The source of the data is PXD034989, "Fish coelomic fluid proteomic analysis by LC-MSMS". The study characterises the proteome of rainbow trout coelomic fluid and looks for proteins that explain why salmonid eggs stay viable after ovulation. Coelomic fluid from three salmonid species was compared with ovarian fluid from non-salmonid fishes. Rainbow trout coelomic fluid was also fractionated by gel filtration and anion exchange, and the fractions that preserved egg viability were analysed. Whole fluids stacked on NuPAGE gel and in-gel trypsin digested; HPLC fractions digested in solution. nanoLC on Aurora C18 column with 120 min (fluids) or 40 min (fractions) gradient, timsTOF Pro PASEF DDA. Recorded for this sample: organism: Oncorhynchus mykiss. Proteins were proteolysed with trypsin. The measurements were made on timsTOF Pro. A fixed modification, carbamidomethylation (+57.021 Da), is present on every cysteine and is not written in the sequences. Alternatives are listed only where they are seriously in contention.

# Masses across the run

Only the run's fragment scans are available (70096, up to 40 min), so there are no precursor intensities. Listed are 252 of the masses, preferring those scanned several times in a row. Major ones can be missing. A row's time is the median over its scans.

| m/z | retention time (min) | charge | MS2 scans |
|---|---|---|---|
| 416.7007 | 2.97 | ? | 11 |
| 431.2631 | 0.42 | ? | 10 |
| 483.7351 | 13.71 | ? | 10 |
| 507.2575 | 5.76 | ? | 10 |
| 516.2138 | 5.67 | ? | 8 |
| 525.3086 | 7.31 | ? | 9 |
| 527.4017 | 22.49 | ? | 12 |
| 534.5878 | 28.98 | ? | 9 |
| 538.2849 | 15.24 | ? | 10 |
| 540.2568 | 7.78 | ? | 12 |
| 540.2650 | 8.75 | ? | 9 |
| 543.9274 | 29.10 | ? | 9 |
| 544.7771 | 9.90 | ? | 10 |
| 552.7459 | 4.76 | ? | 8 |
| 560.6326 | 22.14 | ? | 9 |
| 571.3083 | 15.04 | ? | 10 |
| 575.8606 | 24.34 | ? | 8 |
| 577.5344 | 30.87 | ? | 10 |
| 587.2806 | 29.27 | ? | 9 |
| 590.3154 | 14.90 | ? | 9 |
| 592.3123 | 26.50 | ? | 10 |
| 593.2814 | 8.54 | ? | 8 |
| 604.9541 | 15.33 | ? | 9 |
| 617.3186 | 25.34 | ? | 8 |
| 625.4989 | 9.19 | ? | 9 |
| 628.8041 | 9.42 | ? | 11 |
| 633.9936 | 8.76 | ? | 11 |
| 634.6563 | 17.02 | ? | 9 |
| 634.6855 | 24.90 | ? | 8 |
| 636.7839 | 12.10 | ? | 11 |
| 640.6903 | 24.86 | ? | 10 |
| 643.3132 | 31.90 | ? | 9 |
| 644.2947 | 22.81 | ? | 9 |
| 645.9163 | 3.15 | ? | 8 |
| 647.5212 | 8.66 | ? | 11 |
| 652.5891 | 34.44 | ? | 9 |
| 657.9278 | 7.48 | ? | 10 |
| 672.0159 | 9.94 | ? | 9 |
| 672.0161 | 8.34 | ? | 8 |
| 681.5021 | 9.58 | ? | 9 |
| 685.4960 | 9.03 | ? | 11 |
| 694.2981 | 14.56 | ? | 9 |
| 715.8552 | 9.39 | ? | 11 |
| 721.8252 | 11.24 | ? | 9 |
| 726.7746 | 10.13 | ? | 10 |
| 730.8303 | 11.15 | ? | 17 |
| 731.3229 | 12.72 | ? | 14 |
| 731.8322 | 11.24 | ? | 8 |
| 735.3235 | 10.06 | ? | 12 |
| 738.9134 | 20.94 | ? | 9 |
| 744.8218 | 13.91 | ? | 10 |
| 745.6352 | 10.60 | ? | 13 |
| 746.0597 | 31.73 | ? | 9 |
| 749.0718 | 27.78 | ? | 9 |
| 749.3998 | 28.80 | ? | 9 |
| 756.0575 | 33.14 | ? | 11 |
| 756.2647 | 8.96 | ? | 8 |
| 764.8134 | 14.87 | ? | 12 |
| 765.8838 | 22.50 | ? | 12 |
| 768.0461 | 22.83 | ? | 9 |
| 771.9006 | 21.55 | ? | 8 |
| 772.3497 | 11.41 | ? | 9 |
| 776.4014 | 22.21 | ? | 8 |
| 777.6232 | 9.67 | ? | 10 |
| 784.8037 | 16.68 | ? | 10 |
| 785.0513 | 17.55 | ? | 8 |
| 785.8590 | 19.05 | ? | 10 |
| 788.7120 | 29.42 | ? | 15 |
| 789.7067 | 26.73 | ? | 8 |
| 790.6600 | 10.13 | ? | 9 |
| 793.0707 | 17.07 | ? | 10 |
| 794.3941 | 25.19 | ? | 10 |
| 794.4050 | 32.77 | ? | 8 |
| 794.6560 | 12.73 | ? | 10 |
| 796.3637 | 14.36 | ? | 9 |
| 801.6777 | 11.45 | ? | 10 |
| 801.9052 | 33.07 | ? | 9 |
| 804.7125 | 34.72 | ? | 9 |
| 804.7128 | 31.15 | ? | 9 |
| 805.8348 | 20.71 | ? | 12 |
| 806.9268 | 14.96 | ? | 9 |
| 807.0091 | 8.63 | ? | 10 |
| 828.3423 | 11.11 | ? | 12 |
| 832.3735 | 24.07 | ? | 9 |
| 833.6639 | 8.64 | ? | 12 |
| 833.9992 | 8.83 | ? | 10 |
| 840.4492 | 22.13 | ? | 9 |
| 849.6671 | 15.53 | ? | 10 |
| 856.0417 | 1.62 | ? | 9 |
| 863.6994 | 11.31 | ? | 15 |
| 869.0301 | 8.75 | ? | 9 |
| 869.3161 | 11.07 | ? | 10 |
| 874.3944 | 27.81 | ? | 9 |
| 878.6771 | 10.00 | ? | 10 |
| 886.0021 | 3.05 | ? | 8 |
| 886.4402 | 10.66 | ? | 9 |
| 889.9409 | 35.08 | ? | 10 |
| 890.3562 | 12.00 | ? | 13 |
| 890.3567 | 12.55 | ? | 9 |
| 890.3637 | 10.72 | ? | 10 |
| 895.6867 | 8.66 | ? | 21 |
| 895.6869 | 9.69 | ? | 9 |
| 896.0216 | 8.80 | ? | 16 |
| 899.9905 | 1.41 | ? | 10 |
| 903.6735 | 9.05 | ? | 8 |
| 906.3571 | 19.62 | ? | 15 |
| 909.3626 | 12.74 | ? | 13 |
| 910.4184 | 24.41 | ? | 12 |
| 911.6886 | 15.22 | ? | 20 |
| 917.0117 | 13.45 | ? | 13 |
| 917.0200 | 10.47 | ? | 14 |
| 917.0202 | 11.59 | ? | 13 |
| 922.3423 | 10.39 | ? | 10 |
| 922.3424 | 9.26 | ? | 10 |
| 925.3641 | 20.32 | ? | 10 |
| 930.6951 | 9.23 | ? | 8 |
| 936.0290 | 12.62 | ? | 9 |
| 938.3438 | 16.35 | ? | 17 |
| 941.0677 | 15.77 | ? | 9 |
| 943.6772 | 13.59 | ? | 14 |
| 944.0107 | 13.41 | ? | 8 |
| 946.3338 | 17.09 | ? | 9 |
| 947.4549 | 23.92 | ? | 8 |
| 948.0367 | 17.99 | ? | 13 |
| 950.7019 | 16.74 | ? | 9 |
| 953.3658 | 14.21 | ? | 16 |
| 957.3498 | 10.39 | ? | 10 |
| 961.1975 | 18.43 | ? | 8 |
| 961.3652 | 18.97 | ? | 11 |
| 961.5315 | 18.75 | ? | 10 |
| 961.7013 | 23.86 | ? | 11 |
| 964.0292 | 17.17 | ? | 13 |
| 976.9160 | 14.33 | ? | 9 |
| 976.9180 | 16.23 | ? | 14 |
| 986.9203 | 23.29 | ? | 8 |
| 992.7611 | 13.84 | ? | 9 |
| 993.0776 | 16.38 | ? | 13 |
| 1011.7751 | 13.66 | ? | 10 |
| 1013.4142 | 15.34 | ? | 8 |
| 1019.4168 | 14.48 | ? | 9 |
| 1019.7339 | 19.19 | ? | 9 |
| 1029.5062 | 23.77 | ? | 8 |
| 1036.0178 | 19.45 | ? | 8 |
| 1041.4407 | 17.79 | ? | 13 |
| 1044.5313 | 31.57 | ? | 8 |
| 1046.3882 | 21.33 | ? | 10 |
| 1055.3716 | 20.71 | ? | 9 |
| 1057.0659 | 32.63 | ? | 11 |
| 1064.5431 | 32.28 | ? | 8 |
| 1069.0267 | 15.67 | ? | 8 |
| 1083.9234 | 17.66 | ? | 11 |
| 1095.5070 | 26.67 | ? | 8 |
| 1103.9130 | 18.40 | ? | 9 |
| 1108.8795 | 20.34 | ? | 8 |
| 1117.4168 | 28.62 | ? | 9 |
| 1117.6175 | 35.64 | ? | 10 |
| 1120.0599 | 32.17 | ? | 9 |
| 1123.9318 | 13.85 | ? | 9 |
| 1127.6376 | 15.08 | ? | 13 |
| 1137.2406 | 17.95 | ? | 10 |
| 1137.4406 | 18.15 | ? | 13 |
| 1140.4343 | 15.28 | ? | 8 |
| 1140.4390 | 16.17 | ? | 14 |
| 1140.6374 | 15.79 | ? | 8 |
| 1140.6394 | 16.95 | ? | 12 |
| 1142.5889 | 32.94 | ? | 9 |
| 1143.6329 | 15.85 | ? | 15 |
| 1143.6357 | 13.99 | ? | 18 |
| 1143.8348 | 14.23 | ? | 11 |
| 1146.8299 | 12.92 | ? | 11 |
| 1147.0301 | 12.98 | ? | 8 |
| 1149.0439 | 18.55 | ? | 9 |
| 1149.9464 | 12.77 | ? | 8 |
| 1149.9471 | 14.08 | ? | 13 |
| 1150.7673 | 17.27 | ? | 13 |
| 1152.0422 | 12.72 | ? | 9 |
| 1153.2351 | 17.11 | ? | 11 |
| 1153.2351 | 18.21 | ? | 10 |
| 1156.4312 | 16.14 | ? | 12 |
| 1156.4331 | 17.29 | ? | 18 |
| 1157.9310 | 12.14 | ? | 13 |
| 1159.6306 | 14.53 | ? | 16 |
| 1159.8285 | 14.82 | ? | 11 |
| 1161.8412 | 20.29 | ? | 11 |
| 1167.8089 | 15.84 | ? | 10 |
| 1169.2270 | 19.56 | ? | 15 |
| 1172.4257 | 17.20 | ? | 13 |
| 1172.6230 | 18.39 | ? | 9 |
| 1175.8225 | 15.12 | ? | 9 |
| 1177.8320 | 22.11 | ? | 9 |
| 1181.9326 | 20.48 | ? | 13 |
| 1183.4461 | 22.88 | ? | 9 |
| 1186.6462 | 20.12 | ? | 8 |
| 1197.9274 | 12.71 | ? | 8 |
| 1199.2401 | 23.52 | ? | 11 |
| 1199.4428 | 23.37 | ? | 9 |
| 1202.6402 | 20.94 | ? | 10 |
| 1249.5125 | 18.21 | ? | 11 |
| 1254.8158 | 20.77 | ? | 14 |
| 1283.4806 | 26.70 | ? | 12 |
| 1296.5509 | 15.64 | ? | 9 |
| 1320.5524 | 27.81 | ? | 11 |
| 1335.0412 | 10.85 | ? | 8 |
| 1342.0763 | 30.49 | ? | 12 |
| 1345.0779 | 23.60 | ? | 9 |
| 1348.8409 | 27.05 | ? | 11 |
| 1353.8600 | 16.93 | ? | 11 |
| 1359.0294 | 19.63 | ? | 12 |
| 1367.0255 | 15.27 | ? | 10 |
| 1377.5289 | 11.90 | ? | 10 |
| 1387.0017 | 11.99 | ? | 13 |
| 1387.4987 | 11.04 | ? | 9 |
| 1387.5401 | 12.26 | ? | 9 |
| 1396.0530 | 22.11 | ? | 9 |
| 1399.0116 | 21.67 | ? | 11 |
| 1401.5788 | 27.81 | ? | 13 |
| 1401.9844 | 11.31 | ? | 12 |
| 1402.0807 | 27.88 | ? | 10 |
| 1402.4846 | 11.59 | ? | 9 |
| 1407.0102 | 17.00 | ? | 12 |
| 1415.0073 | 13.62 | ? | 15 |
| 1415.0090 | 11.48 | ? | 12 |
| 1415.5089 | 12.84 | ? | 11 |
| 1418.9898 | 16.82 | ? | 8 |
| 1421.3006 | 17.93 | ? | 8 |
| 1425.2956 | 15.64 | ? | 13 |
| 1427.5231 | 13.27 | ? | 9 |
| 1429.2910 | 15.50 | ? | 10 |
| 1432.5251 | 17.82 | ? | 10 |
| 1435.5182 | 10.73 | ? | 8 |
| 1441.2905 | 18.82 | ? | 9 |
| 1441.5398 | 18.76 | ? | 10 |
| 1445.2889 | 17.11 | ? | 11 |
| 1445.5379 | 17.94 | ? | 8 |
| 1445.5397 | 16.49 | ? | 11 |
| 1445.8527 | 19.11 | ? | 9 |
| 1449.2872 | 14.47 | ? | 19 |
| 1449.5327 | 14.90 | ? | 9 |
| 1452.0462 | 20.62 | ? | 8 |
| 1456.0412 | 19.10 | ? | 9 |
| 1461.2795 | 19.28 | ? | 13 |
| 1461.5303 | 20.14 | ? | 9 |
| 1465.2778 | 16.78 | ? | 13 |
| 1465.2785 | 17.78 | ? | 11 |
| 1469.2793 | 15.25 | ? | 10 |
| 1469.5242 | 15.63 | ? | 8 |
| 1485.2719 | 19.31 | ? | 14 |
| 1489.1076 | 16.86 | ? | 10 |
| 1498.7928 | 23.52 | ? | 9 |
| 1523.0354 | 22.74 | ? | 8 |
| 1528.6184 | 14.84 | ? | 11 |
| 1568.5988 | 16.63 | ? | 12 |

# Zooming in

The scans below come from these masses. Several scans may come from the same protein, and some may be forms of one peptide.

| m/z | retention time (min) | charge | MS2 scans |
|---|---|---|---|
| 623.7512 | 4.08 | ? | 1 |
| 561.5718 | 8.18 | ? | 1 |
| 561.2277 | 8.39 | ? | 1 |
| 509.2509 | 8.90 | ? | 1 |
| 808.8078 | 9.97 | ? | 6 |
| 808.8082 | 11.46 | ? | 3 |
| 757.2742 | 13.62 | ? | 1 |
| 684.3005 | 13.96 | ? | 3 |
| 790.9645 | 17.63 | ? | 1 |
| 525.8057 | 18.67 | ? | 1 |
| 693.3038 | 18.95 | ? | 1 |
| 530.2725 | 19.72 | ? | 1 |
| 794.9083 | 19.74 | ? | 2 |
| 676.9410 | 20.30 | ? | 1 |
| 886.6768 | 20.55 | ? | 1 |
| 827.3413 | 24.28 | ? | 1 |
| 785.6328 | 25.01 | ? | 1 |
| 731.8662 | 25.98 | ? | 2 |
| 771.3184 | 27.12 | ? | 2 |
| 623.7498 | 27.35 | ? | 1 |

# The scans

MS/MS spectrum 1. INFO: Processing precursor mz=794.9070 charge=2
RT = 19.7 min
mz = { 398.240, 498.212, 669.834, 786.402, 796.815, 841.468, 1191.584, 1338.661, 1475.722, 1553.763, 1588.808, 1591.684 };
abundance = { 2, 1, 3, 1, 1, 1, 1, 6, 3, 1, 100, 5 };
Call: LHCSHLCVLAPGPK
Assignment confidence: fairly confident, 90%
Annotated peaks: y4+ (398.240); b4+ (498.212); y12++ (669.834); precursor-NH3++ (786.402); y8+ (841.468); b10+ (1191.584); y12+ (1338.661); y13+ (1475.722); precursor+ (1588.808)

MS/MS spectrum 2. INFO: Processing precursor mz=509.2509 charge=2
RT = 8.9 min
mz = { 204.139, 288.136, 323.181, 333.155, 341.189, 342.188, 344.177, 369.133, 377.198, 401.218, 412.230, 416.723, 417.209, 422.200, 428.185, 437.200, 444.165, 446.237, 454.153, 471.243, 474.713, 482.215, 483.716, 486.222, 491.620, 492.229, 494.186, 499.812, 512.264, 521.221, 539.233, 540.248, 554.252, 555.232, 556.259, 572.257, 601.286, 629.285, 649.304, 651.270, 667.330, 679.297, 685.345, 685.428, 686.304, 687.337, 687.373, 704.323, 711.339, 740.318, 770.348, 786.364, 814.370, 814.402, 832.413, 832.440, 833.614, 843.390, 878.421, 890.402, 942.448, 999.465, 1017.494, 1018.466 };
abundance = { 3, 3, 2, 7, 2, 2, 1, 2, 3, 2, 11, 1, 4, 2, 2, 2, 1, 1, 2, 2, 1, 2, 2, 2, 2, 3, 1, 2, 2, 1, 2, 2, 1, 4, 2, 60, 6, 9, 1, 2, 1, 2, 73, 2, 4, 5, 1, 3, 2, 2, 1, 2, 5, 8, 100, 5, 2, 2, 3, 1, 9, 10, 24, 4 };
Call: GQFLCAHGK
Assignment confidence: confident, 99%
Annotated peaks: y3-H2O+ (323.181); b3+ (333.155); y3+ (341.189); internal CAH (369.133); y4+ (412.230); b4+ (446.237); internal LCAH (482.215); internal FLCA (492.229); y5-NH3+ (555.232); y5+ (572.257); y6+ (685.345); b7+ (814.370); y7+ (832.413); precursor+ (1017.494)

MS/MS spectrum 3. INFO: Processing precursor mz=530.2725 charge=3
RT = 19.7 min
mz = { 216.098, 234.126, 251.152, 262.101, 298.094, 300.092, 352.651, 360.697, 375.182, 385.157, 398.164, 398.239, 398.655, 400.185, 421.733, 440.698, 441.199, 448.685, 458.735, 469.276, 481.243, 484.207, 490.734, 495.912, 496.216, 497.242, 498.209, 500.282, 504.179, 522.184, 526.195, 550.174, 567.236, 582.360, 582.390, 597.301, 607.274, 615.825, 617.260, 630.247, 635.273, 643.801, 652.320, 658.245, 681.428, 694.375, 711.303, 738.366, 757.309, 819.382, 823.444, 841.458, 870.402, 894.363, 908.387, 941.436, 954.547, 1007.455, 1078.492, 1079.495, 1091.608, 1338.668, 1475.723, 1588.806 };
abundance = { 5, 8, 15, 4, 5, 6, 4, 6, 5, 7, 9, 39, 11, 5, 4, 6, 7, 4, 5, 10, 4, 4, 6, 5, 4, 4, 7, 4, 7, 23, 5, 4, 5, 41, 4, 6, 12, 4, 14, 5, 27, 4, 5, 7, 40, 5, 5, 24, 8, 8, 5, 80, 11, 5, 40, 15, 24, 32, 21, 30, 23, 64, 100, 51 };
Same neutral mass as scan 1, in a different charge state and at about the same time. Shared peaks include that scan's b4+, y4+, y8+, y12+ and y13+.
Call: LHCSHLCVLAPGPK
Assignment confidence: confident, 99%
Annotated peaks: b2+ (251.152); y4+ (398.239); y5+ (469.276); b4+ (498.209); internal HCSH (522.184); y6+ (582.360); a5+ (607.274); b5-H2O+ (617.260); b5+ (635.273); y7+ (681.428); y13++ (738.366); y8+ (841.458); b7+ (908.387); y9+ (954.547); b8+ (1007.455); y10+ (1091.608); y12+ (1338.668); y13+ (1475.723); precursor+ (1588.806)

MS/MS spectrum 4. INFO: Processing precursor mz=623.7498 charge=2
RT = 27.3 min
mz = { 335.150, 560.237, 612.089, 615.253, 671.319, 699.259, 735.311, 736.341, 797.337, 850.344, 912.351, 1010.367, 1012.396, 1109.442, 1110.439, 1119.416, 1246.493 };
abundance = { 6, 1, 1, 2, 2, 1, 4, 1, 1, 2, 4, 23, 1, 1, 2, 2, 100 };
Call: HVCDGEVDCR
Assignment confidence: confident, 99%
Annotated peaks: y2+ (335.150); y6+ (735.311); b7+ (797.337); y7+ (850.344); b8+ (912.351); y8+ (1010.367); y9+ (1109.442); y9+ isotope (1110.439); precursor+ (1246.493)

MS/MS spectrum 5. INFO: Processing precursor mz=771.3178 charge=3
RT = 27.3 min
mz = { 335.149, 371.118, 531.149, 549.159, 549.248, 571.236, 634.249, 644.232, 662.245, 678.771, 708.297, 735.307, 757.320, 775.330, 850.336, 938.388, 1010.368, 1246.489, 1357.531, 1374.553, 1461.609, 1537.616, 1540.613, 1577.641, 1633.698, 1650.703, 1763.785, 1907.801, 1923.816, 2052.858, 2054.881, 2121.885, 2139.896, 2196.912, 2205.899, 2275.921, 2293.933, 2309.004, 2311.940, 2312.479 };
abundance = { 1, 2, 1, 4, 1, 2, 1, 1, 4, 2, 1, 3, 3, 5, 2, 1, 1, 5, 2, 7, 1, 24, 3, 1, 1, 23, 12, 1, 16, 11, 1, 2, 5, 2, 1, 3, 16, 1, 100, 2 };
Relative to scan 4, this peptide measures about 1065.45 Da heavier. Recurring here: scan 4's y2+, y6+, y7+ and y8+.
Call: DGSECILYQHVCDGEVDCR
Assignment confidence: confident, 99%
Annotated peaks: y2+ (335.149); b4-H2O+ (371.118); b5-H2O+ (531.149); b5+ (549.159); y4+ (549.248); a6+ (634.249); b6-H2O+ (644.232); b6+ (662.245); y11-H2O++ (678.771); y6+ (735.307); b7-H2O+ (757.320); b7+ (775.330); y7+ (850.336); b8+ (938.388); y8+ (1010.368); y10+ (1246.489); y11-NH3+ (1357.531); y11+ (1374.553); y12+ (1537.616); b13+ (1577.641); y13+ (1650.703); y14+ (1763.785); y15+ (1923.816); y16+ (2052.858); y17-H2O+ (2121.885); y17+ (2139.896); y18+ (2196.912); precursor+ (2311.940)

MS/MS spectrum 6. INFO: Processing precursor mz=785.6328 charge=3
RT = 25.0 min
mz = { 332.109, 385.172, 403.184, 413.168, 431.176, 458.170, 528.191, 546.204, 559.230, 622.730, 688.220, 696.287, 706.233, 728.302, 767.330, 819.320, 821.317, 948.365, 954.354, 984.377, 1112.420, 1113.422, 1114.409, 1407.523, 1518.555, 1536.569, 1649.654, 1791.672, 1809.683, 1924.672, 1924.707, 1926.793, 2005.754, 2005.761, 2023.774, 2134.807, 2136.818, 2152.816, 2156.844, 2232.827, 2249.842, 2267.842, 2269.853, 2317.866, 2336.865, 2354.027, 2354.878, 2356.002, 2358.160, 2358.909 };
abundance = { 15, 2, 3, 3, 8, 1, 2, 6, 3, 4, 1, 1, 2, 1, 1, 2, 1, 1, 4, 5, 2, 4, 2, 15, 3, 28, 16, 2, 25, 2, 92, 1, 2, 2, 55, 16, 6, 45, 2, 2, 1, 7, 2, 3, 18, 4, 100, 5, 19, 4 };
Call: SDEVDCLEYMEGCAHHCDK
Assignment confidence: confident, 99%
Annotated peaks: b3+ (332.109); a4+ (403.184); b4-H2O+ (413.168); b4+ (431.176); b5-H2O+ (528.191); b5+ (546.204); y4+ (559.230); y10++ (622.730); b6-H2O+ (688.220); y5+ (696.287); b6+ (706.233); y6+ (767.330); b7+ (819.320); b8+ (948.365); y8+ (984.377); y9+ (1113.422); y11+ (1407.523); y12-H2O+ (1518.555); y12+ (1536.569); y13+ (1649.654); y14-H2O+ (1791.672); y14+ (1809.683); y15+ (1924.707); y16-H2O+ (2005.761); y16+ (2023.774); y17-H2O+ (2134.807); y17+ (2152.816); y18-H2O+ (2249.842); y18+ (2267.842); precursor+ (2354.878)

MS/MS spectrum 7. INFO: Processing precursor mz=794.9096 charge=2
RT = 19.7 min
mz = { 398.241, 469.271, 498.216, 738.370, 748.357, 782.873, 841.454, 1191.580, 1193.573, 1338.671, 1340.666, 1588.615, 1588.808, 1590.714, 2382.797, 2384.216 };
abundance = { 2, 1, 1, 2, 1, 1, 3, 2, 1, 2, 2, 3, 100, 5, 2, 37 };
Same precursor as scan 1 and at about the same time. The peaks in common include scan 1's b4+, b10+, y4+, y8+ and y12+.
Call: LHCSHLCVLAPGPK
Assignment confidence: fairly confident, 90%
Annotated peaks: y4+ (398.241); b4+ (498.216); y13++ (738.370); b6+ (748.357); y8+ (841.454); b10+ (1191.580); y12+ (1338.671); precursor+ (1588.808)

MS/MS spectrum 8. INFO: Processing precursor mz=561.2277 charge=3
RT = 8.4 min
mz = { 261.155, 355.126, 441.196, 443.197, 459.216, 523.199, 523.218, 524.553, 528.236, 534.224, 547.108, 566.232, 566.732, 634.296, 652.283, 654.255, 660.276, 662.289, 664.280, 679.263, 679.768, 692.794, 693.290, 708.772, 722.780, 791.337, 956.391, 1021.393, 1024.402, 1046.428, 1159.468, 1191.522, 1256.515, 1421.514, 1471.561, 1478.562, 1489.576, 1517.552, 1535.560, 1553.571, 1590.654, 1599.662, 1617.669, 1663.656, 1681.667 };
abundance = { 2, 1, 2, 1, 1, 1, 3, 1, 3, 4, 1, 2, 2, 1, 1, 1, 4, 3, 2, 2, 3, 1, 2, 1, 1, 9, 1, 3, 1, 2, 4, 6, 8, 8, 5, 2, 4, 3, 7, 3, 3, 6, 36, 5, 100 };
Call: [-17.0265]-QGEGAHVECAHM[+15.9949]DGGK
Assignment confidence: confident, 99%
Annotated peaks: y3+ (261.155); b4+ (355.126); y5-CH4SO+ (459.216); y5+ (523.218); a7+ (634.296); y6+ (660.276); b7+ (662.289); y12++ (664.280); y13++ (692.794); b8+ (791.337); y9-CH4SO+ (956.391); b11+ (1159.468); y11+ (1256.515); b13+ (1421.514); b15-CH4SO+ (1471.561); b14+ (1478.562); b15-H2O+ (1517.552); b15+ (1535.560); precursor+ (1681.667)

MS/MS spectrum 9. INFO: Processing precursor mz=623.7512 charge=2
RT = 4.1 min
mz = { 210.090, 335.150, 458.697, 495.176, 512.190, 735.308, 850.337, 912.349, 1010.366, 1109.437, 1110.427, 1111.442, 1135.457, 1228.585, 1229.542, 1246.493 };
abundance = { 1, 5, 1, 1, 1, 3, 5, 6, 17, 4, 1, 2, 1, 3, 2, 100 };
The same precursor as scan 4, but 23 min earlier. Recurring here: that scan's b8+, y2+, y6+, y7+, y8+ and y9+.
Call: HVCDGEVDCR
Assignment confidence: confident, 99%
Annotated peaks: y2+ (335.150); b4+ (512.190); y6+ (735.308); y7+ (850.337); b8+ (912.349); y8+ (1010.366); y9+ (1109.437); precursor+ (1246.493)

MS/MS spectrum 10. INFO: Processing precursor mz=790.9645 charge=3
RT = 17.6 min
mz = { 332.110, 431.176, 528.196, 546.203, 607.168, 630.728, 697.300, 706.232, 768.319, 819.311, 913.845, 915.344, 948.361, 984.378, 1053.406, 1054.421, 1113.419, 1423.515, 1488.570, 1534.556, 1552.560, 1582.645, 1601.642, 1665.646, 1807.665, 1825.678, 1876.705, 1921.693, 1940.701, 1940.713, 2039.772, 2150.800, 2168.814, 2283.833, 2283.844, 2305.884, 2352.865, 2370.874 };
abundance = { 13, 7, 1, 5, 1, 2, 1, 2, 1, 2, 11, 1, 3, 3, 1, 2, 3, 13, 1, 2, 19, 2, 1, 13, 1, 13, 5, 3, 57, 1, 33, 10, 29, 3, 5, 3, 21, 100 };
Against scan 6, the neutral mass is about 16.00 Da heavier. Recurring here: scan 6's b3+, b4+, b5+, b6+, b7+, b8+, y8+ and y9+. Shifted by that mass, divided by the ion's charge: that scan's y10++ to 630.728, y11+ to 1423.515, y12+ to 1552.560, y13+ to 1665.646, y14+ to 1825.678.
Call: SDEVDCLEYM[+15.9949]EGCAHHCDK
Assignment confidence: confident, 99%
Annotated peaks: b3+ (332.110); b4+ (431.176); b5-H2O+ (528.196); b5+ (546.203); y10++ (630.728); b6+ (706.232); b7+ (819.311); b8+ (948.361); y8+ (984.378); y9+ (1113.419); y11+ (1423.515); y12-CH4SO+ (1488.570); y12-H2O+ (1534.556); y12+ (1552.560); y13-CH4SO+ (1601.642); y13+ (1665.646); y14-H2O+ (1807.665); y14+ (1825.678); y15-CH4SO+ (1876.705); y15+ (1940.701); y16+ (2039.772); y17-H2O+ (2150.800); y17+ (2168.814); y18+ (2283.844); precursor+ (2370.874)

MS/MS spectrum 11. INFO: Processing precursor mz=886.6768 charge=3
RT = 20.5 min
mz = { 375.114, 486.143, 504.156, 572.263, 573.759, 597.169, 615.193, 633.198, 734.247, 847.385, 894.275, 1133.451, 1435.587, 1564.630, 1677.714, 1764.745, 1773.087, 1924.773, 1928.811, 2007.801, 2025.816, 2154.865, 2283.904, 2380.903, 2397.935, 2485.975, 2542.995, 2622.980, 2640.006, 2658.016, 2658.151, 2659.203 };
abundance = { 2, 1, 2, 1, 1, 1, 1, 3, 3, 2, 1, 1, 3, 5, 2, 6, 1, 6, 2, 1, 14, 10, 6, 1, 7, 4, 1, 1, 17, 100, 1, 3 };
Call: DGSDEETCSLECENGQFQCAHGK
Assignment confidence: confident, 99%
Annotated peaks: b4+ (375.114); b5-H2O+ (486.143); b5+ (504.156); y5+ (572.263); y10++ (573.759); b6-H2O+ (615.193); b6+ (633.198); b7+ (734.247); y7+ (847.385); b8+ (894.275); y19-H2O++ (1133.451); y12+ (1435.587); y13+ (1564.630); y14+ (1677.714); y15+ (1764.745); y16+ (1924.773); y17-H2O+ (2007.801); y17+ (2025.816); y18+ (2154.865); y19+ (2283.904); y20-H2O+ (2380.903); y21+ (2485.975); y22+ (2542.995); precursor+ (2658.016)

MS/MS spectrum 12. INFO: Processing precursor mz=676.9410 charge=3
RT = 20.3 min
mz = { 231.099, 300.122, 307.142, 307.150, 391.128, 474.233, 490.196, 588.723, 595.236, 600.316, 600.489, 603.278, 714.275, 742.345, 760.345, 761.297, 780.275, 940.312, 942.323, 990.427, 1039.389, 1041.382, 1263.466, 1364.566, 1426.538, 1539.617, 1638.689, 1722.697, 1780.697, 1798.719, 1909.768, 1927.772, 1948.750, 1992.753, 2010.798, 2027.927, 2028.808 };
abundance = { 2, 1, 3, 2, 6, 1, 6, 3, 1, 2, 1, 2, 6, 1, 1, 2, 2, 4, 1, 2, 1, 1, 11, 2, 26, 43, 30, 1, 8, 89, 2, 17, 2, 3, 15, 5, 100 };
Call: TECVLYSHVCDGDADCK
Assignment confidence: confident, 99%
Annotated peaks: b2+ (231.099); y2+ (307.142); b3+ (391.128); b4+ (490.196); y10++ (588.723); b5+ (603.278); y13-H2O++ (761.297); y7+ (780.275); y8+ (940.312); b8+ (990.427); y9+ (1039.389); y11+ (1263.466); b11+ (1364.566); y12+ (1426.538); y13+ (1539.617); y14+ (1638.689); b15+ (1722.697); y15-H2O+ (1780.697); y15+ (1798.719); y16-H2O+ (1909.768); y16+ (1927.772); precursor+ (2028.808)

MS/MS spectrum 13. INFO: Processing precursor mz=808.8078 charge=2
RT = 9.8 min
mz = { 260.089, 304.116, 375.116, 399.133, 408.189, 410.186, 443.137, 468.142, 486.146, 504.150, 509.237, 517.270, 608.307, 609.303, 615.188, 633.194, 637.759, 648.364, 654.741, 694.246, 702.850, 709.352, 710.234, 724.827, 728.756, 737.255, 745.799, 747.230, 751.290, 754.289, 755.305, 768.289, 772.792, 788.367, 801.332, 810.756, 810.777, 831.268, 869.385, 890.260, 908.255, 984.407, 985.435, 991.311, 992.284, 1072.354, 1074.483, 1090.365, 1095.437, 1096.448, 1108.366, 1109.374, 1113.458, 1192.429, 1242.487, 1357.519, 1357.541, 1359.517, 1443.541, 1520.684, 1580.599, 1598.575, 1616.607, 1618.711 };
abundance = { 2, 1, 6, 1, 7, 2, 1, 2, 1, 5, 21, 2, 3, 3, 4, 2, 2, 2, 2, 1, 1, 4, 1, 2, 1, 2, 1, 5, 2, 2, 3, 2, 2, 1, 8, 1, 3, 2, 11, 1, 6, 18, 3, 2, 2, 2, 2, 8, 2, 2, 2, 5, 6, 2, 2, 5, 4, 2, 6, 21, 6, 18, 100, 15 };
Call: DGSDEEDCTVTCTK
Assignment confidence: confident, 99%
Annotated peaks: b3+ (260.089); b4+ (375.116); y3+ (408.189); b5-H2O+ (486.146); b5+ (504.150); y4+ (509.237); y5+ (608.307); b6-H2O+ (615.188); b6+ (633.194); y6+ (709.352); y13++ (751.290); y7+ (869.385); b8-H2O+ (890.260); b8+ (908.255); y8+ (984.407); b10-H2O+ (1090.365); y9-H2O+ (1095.437); y9-H2O+ isotope (1096.448); b10+ (1108.366); y9+ (1113.458); y10+ (1242.487); y11+ (1357.519); precursor+ (1616.607)

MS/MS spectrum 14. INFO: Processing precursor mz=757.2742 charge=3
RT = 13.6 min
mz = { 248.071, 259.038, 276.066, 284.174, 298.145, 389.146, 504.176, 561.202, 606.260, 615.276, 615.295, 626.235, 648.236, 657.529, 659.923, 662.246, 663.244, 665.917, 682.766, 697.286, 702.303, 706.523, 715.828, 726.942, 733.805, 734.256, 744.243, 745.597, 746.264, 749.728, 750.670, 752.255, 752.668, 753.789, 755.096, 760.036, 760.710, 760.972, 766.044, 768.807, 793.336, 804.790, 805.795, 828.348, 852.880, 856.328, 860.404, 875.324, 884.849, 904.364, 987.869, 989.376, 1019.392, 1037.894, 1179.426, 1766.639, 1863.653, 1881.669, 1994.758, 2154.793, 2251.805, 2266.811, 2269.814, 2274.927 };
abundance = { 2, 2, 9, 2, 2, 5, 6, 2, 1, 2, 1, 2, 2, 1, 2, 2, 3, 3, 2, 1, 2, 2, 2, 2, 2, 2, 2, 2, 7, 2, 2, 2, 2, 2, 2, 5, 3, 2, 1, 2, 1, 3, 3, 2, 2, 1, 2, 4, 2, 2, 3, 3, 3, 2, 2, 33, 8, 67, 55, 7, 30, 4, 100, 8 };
Call: DCLDGTDEANCDSDSTDDHK
Assignment confidence: confident, 99%
Annotated peaks: a2+ (248.071); b2+ (276.066); y2+ (284.174); b3+ (389.146); b4+ (504.176); b5+ (561.202); y5+ (615.276); b6+ (662.246); y12++ (682.766); y6+ (702.303); y14++ (804.790); y16-NH3++ (875.324); y8+ (904.364); y18-NH3++ (989.376); y9+ (1019.392); y10+ (1179.426); y16+ (1766.639); y17-H2O+ (1863.653); y17+ (1881.669); y18+ (1994.758); y19+ (2154.793); precursor+ (2269.814)

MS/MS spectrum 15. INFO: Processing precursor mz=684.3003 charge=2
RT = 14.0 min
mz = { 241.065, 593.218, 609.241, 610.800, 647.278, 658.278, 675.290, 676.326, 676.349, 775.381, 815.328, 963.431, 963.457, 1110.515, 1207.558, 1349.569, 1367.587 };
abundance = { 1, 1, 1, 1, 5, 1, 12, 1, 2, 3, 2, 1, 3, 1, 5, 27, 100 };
Call: CPFGMKPCQDK
Assignment confidence: confident, 99%
Annotated peaks: b5+ (593.218); y5+ (647.278); precursor-H2O++ (675.290); y6+ (775.381); y8+ (963.431); y9+ (1110.515); y10+ (1207.558); precursor+ (1367.587)

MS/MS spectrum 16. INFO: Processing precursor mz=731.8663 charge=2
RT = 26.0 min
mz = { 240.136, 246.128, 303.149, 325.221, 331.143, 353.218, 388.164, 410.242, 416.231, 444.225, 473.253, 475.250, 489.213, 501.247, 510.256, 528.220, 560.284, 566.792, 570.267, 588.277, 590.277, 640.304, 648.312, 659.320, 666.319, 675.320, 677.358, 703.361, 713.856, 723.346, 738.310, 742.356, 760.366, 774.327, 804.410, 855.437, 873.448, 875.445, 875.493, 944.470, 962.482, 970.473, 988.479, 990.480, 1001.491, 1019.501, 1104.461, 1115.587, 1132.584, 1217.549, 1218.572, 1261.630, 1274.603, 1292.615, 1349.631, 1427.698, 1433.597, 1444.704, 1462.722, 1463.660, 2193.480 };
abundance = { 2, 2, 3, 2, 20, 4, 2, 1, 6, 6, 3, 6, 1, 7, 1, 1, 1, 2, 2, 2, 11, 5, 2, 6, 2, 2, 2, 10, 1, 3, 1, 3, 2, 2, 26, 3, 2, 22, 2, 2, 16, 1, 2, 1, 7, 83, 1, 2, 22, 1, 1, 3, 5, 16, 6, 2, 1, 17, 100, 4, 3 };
Call: LGCIGSATLDGGDVK
Assignment confidence: confident, 99%
Annotated peaks: a3+ (303.149); b3+ (331.143); internal GCIG (388.164); a4+ (416.231); b4+ (444.225); a5+ (473.253); y5+ (475.250); b5+ (501.247); y11++ (510.256); a6+ (560.284); y12++ (566.792); b6-H2O+ (570.267); b6+ (588.277); y6+ (590.277); b7+ (659.320); y14-H2O++ (666.319); y14++ (675.320); y7+ (703.361); precursor-NH3++ (723.346); b8-H2O+ (742.356); b8+ (760.366); y8+ (804.410); b9-H2O+ (855.437); b9+ (873.448); y9+ (875.445); y10-H2O+ (944.470); y10+ (962.482); b10-H2O+ (970.473); b10+ (988.479); y11-H2O+ (1001.491); y11+ (1019.501); y12+ (1132.584); b13+ (1217.549); y13-H2O+ (1274.603); y13+ (1292.615); y14+ (1349.631); precursor+ (1462.722)

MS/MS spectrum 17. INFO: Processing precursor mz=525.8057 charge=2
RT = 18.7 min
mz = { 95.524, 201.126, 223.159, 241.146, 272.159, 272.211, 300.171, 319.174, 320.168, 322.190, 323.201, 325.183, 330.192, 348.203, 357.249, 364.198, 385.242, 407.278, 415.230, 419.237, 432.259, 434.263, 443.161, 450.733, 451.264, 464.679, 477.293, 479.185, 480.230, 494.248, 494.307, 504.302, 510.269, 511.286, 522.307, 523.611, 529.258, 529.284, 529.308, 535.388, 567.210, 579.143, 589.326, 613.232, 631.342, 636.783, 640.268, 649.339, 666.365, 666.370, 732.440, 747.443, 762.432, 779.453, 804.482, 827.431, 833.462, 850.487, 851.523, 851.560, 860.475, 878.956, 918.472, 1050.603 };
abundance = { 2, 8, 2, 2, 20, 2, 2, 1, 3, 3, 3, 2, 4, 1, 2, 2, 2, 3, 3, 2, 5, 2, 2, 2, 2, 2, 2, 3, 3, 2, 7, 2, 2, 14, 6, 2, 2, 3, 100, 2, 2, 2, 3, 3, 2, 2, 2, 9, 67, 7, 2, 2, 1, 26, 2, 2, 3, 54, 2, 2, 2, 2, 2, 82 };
Call: SIALHPLSGR
Assignment confidence: confident, 99%
Annotated peaks: b2+ (201.126); b3+ (272.159); y3+ (319.174); internal ALH (322.190); internal LHP (348.203); a4+ (357.249); b4+ (385.242); y4-NH3+ (415.230); y4+ (432.259); a5+ (494.307); b5-H2O+ (504.302); b5+ (522.307); y5+ (529.308); y6-NH3+ (649.339); y6+ (666.370); b7+ (732.440); y7-NH3+ (762.432); y7+ (779.453); y8-NH3+ (833.462); y8+ (850.487); precursor+ (1050.603)

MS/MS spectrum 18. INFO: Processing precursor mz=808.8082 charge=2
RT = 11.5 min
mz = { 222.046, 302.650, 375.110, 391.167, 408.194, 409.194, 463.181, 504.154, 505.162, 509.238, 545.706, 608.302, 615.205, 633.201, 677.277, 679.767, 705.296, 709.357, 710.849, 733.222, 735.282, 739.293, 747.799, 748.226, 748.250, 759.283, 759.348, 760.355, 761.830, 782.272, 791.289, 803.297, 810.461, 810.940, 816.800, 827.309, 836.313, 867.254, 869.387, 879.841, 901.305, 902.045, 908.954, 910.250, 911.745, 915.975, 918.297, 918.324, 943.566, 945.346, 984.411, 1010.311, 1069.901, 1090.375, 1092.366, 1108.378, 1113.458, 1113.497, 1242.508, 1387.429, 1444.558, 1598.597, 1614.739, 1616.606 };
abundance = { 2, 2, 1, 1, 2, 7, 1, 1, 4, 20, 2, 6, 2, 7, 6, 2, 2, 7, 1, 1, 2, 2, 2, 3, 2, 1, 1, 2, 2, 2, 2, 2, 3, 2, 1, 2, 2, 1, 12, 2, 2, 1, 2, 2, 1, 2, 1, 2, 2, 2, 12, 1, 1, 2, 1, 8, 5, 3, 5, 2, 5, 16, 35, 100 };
The same precursor as scan 13, but 2 min later. The peaks in common include scan 13's y3+, y4+, y5+, y6+, y7+, y8+, y9+ and y10+.
Call: DGSDEEDCTVTCTK
Assignment confidence: confident, 99%
Annotated peaks: b4+ (375.110); y3-NH3+ (391.167); y3+ (408.194); b5+ (504.154); y4+ (509.238); y5+ (608.302); b6+ (633.201); y6+ (709.357); b7+ (748.226); y7+ (869.387); y8+ (984.411); b10-H2O+ (1090.375); b10+ (1108.378); y9+ (1113.458); y10+ (1242.508); y12+ (1444.558); precursor+ (1616.606)

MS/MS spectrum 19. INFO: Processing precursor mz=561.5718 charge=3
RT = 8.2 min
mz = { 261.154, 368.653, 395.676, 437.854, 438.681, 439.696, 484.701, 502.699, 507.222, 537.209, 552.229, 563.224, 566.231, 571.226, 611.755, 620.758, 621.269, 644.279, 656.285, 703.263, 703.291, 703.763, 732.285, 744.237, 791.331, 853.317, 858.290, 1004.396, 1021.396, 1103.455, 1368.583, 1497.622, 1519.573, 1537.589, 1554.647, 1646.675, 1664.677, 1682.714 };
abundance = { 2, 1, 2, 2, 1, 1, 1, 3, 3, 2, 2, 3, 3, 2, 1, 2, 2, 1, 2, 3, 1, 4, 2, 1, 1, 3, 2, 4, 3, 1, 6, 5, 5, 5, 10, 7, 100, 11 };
Call: QGEGAHVECAHMDGGK
Assignment confidence: confident, 99%
Annotated peaks: y3+ (261.154); b8-H2O++ (395.676); b9++ (484.701); y9++ (502.699); y5+ (507.222); y10++ (552.229); b6-NH3+ (563.224); y11-H2O++ (611.755); y11++ (620.758); y6+ (644.279); y12++ (656.285); b13-NH3++ (703.263); b13-NH3++ isotope (703.763); b8-NH3+ (791.331); y9+ (1004.396); b10-H2O+ (1021.396); y10+ (1103.455); y13+ (1368.583); y14+ (1497.622); b15-NH3+ (1519.573); y15-NH3+ (1537.589); y15+ (1554.647)

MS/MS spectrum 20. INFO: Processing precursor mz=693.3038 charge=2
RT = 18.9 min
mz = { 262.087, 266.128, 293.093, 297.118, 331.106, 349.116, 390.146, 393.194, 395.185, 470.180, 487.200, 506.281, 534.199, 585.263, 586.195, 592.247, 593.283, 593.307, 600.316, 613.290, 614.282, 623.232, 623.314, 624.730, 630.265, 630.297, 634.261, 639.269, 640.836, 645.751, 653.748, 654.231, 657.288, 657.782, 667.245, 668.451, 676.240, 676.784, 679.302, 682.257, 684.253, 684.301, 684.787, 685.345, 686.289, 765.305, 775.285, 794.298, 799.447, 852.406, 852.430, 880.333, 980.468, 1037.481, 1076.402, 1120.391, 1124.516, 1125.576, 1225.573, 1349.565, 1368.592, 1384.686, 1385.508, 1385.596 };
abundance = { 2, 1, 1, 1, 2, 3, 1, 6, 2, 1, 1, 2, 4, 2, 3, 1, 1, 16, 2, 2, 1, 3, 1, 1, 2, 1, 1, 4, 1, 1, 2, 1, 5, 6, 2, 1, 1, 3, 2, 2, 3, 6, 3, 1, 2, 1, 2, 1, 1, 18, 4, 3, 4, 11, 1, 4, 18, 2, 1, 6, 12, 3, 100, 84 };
Call: CTSGQCVSISMR
Assignment confidence: confident, 99%
Annotated peaks: b2+ (262.087); b3-H2O+ (331.106); b3+ (349.116); y3+ (393.194); y4+ (506.281); b5+ (534.199); y5+ (593.307); y11++ (613.290); precursor-H2O++ (684.301); precursor-NH3++ (684.787); b7-H2O+ (775.285); y7+ (852.406); b8+ (880.333); y8+ (980.468); y9+ (1037.481); y10+ (1124.516); y11+ (1225.573); precursor+ (1385.596)

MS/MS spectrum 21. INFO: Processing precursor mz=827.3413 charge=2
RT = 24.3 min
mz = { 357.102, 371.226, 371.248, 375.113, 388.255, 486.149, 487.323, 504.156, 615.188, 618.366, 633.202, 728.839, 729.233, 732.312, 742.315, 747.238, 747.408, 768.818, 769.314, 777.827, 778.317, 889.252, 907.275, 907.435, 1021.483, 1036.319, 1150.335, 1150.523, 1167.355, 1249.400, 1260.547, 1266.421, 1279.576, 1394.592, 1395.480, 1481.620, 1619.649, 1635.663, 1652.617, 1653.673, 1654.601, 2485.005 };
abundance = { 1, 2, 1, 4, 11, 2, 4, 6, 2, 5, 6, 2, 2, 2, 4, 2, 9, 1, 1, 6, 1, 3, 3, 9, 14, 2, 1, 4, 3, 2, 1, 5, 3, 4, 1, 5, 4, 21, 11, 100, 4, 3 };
Call: DGSDEENCEMVQLK
Assignment confidence: confident, 99%
Annotated peaks: b4-H2O+ (357.102); y3-NH3+ (371.226); b4+ (375.113); y3+ (388.255); b5-H2O+ (486.149); y4+ (487.323); b5+ (504.156); b6-H2O+ (615.188); y5+ (618.366); b6+ (633.202); b7-H2O+ (729.233); y12-H2O++ (732.312); b7+ (747.238); y6+ (747.408); b8-H2O+ (889.252); b8+ (907.275); y7+ (907.435); y8+ (1021.483); b9+ (1036.319); b10-NH3+ (1150.335); y9+ (1150.523); b10+ (1167.355); b11-NH3+ (1249.400); b11+ (1266.421); y10+ (1279.576); y11+ (1394.592); y12+ (1481.620); precursor+ (1653.673)

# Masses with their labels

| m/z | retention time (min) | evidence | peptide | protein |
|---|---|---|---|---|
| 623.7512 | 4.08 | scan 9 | HVCDGEVDCR | EGF-like domain-containing protein (A0A8C7SEL4) |
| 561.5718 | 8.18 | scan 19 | QGEGAHVECAHMDGGK | EGF-like domain-containing protein (A0A8C7SEL4) |
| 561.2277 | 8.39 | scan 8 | [-17.0265]-QGEGAHVECAHM[+15.9949]DGGK | EGF-like domain-containing protein (A0A8C7SEL4) |
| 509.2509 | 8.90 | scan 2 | GQFLCAHGK | EGF-like domain-containing protein (A0A8C7SEL4) |
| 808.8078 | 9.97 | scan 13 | DGSDEEDCTVTCTK | EGF-like domain-containing protein (A0A8C7SEL4) |
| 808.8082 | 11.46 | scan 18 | DGSDEEDCTVTCTK | EGF-like domain-containing protein (A0A8C7SEL4) |
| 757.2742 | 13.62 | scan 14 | DCLDGTDEANCDSDSTDDHK | EGF-like domain-containing protein (A0A8C7SEL4) |
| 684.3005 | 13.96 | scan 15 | CPFGMKPCQDK | EGF-like domain-containing protein (A0A8C7SEL4) |
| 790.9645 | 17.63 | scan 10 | SDEVDCLEYM[+15.9949]EGCAHHCDK | EGF-like domain-containing protein (A0A8C7SEL4) |
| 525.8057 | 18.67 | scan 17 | SIALHPLSGR | EGF-like domain-containing protein (A0A8C7SEL4) |
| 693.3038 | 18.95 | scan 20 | CTSGQCVSISMR | EGF-like domain-containing protein (A0A8C7SEL4) |
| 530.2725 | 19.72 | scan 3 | LHCSHLCVLAPGPK | EGF-like domain-containing protein (A0A8C7SEL4) |
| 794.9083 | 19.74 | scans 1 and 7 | LHCSHLCVLAPGPK | EGF-like domain-containing protein (A0A8C7SEL4) |
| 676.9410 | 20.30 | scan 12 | TECVLYSHVCDGDADCK | EGF-like domain-containing protein (A0A8C7SEL4) |
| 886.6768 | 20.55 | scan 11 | DGSDEETCSLECENGQFQCAHGK | EGF-like domain-containing protein (A0A8C7SEL4) |
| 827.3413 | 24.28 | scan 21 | DGSDEENCEMVQLK | EGF-like domain-containing protein (A0A8C7SEL4) |
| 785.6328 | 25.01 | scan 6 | SDEVDCLEYMEGCAHHCDK | EGF-like domain-containing protein (A0A8C7SEL4) |
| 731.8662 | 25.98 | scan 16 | LGCIGSATLDGGDVK | EGF-like domain-containing protein (A0A8C7SEL4) |
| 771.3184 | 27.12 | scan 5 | DGSECILYQHVCDGEVDCR | EGF-like domain-containing protein (A0A8C7SEL4) |
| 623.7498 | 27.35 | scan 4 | HVCDGEVDCR | EGF-like domain-containing protein (A0A8C7SEL4) |

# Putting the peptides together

- Scans 1, 2, 3, 4, 5, 6, 7, 8, 9, 10, 11, 12, 13, 14, 15, 16, 17, 18, 19, 20 and 21: 15 peptides of EGF-like domain-containing protein (A0A8C7SEL4, Oncorhynchus mykiss). These scans cover residues 36-77, 96-114, 175-225, 278-297, 451-462, 511-524, 872-886, 958-971, 1127-1136 and 1142-1157 of its 1502 residues.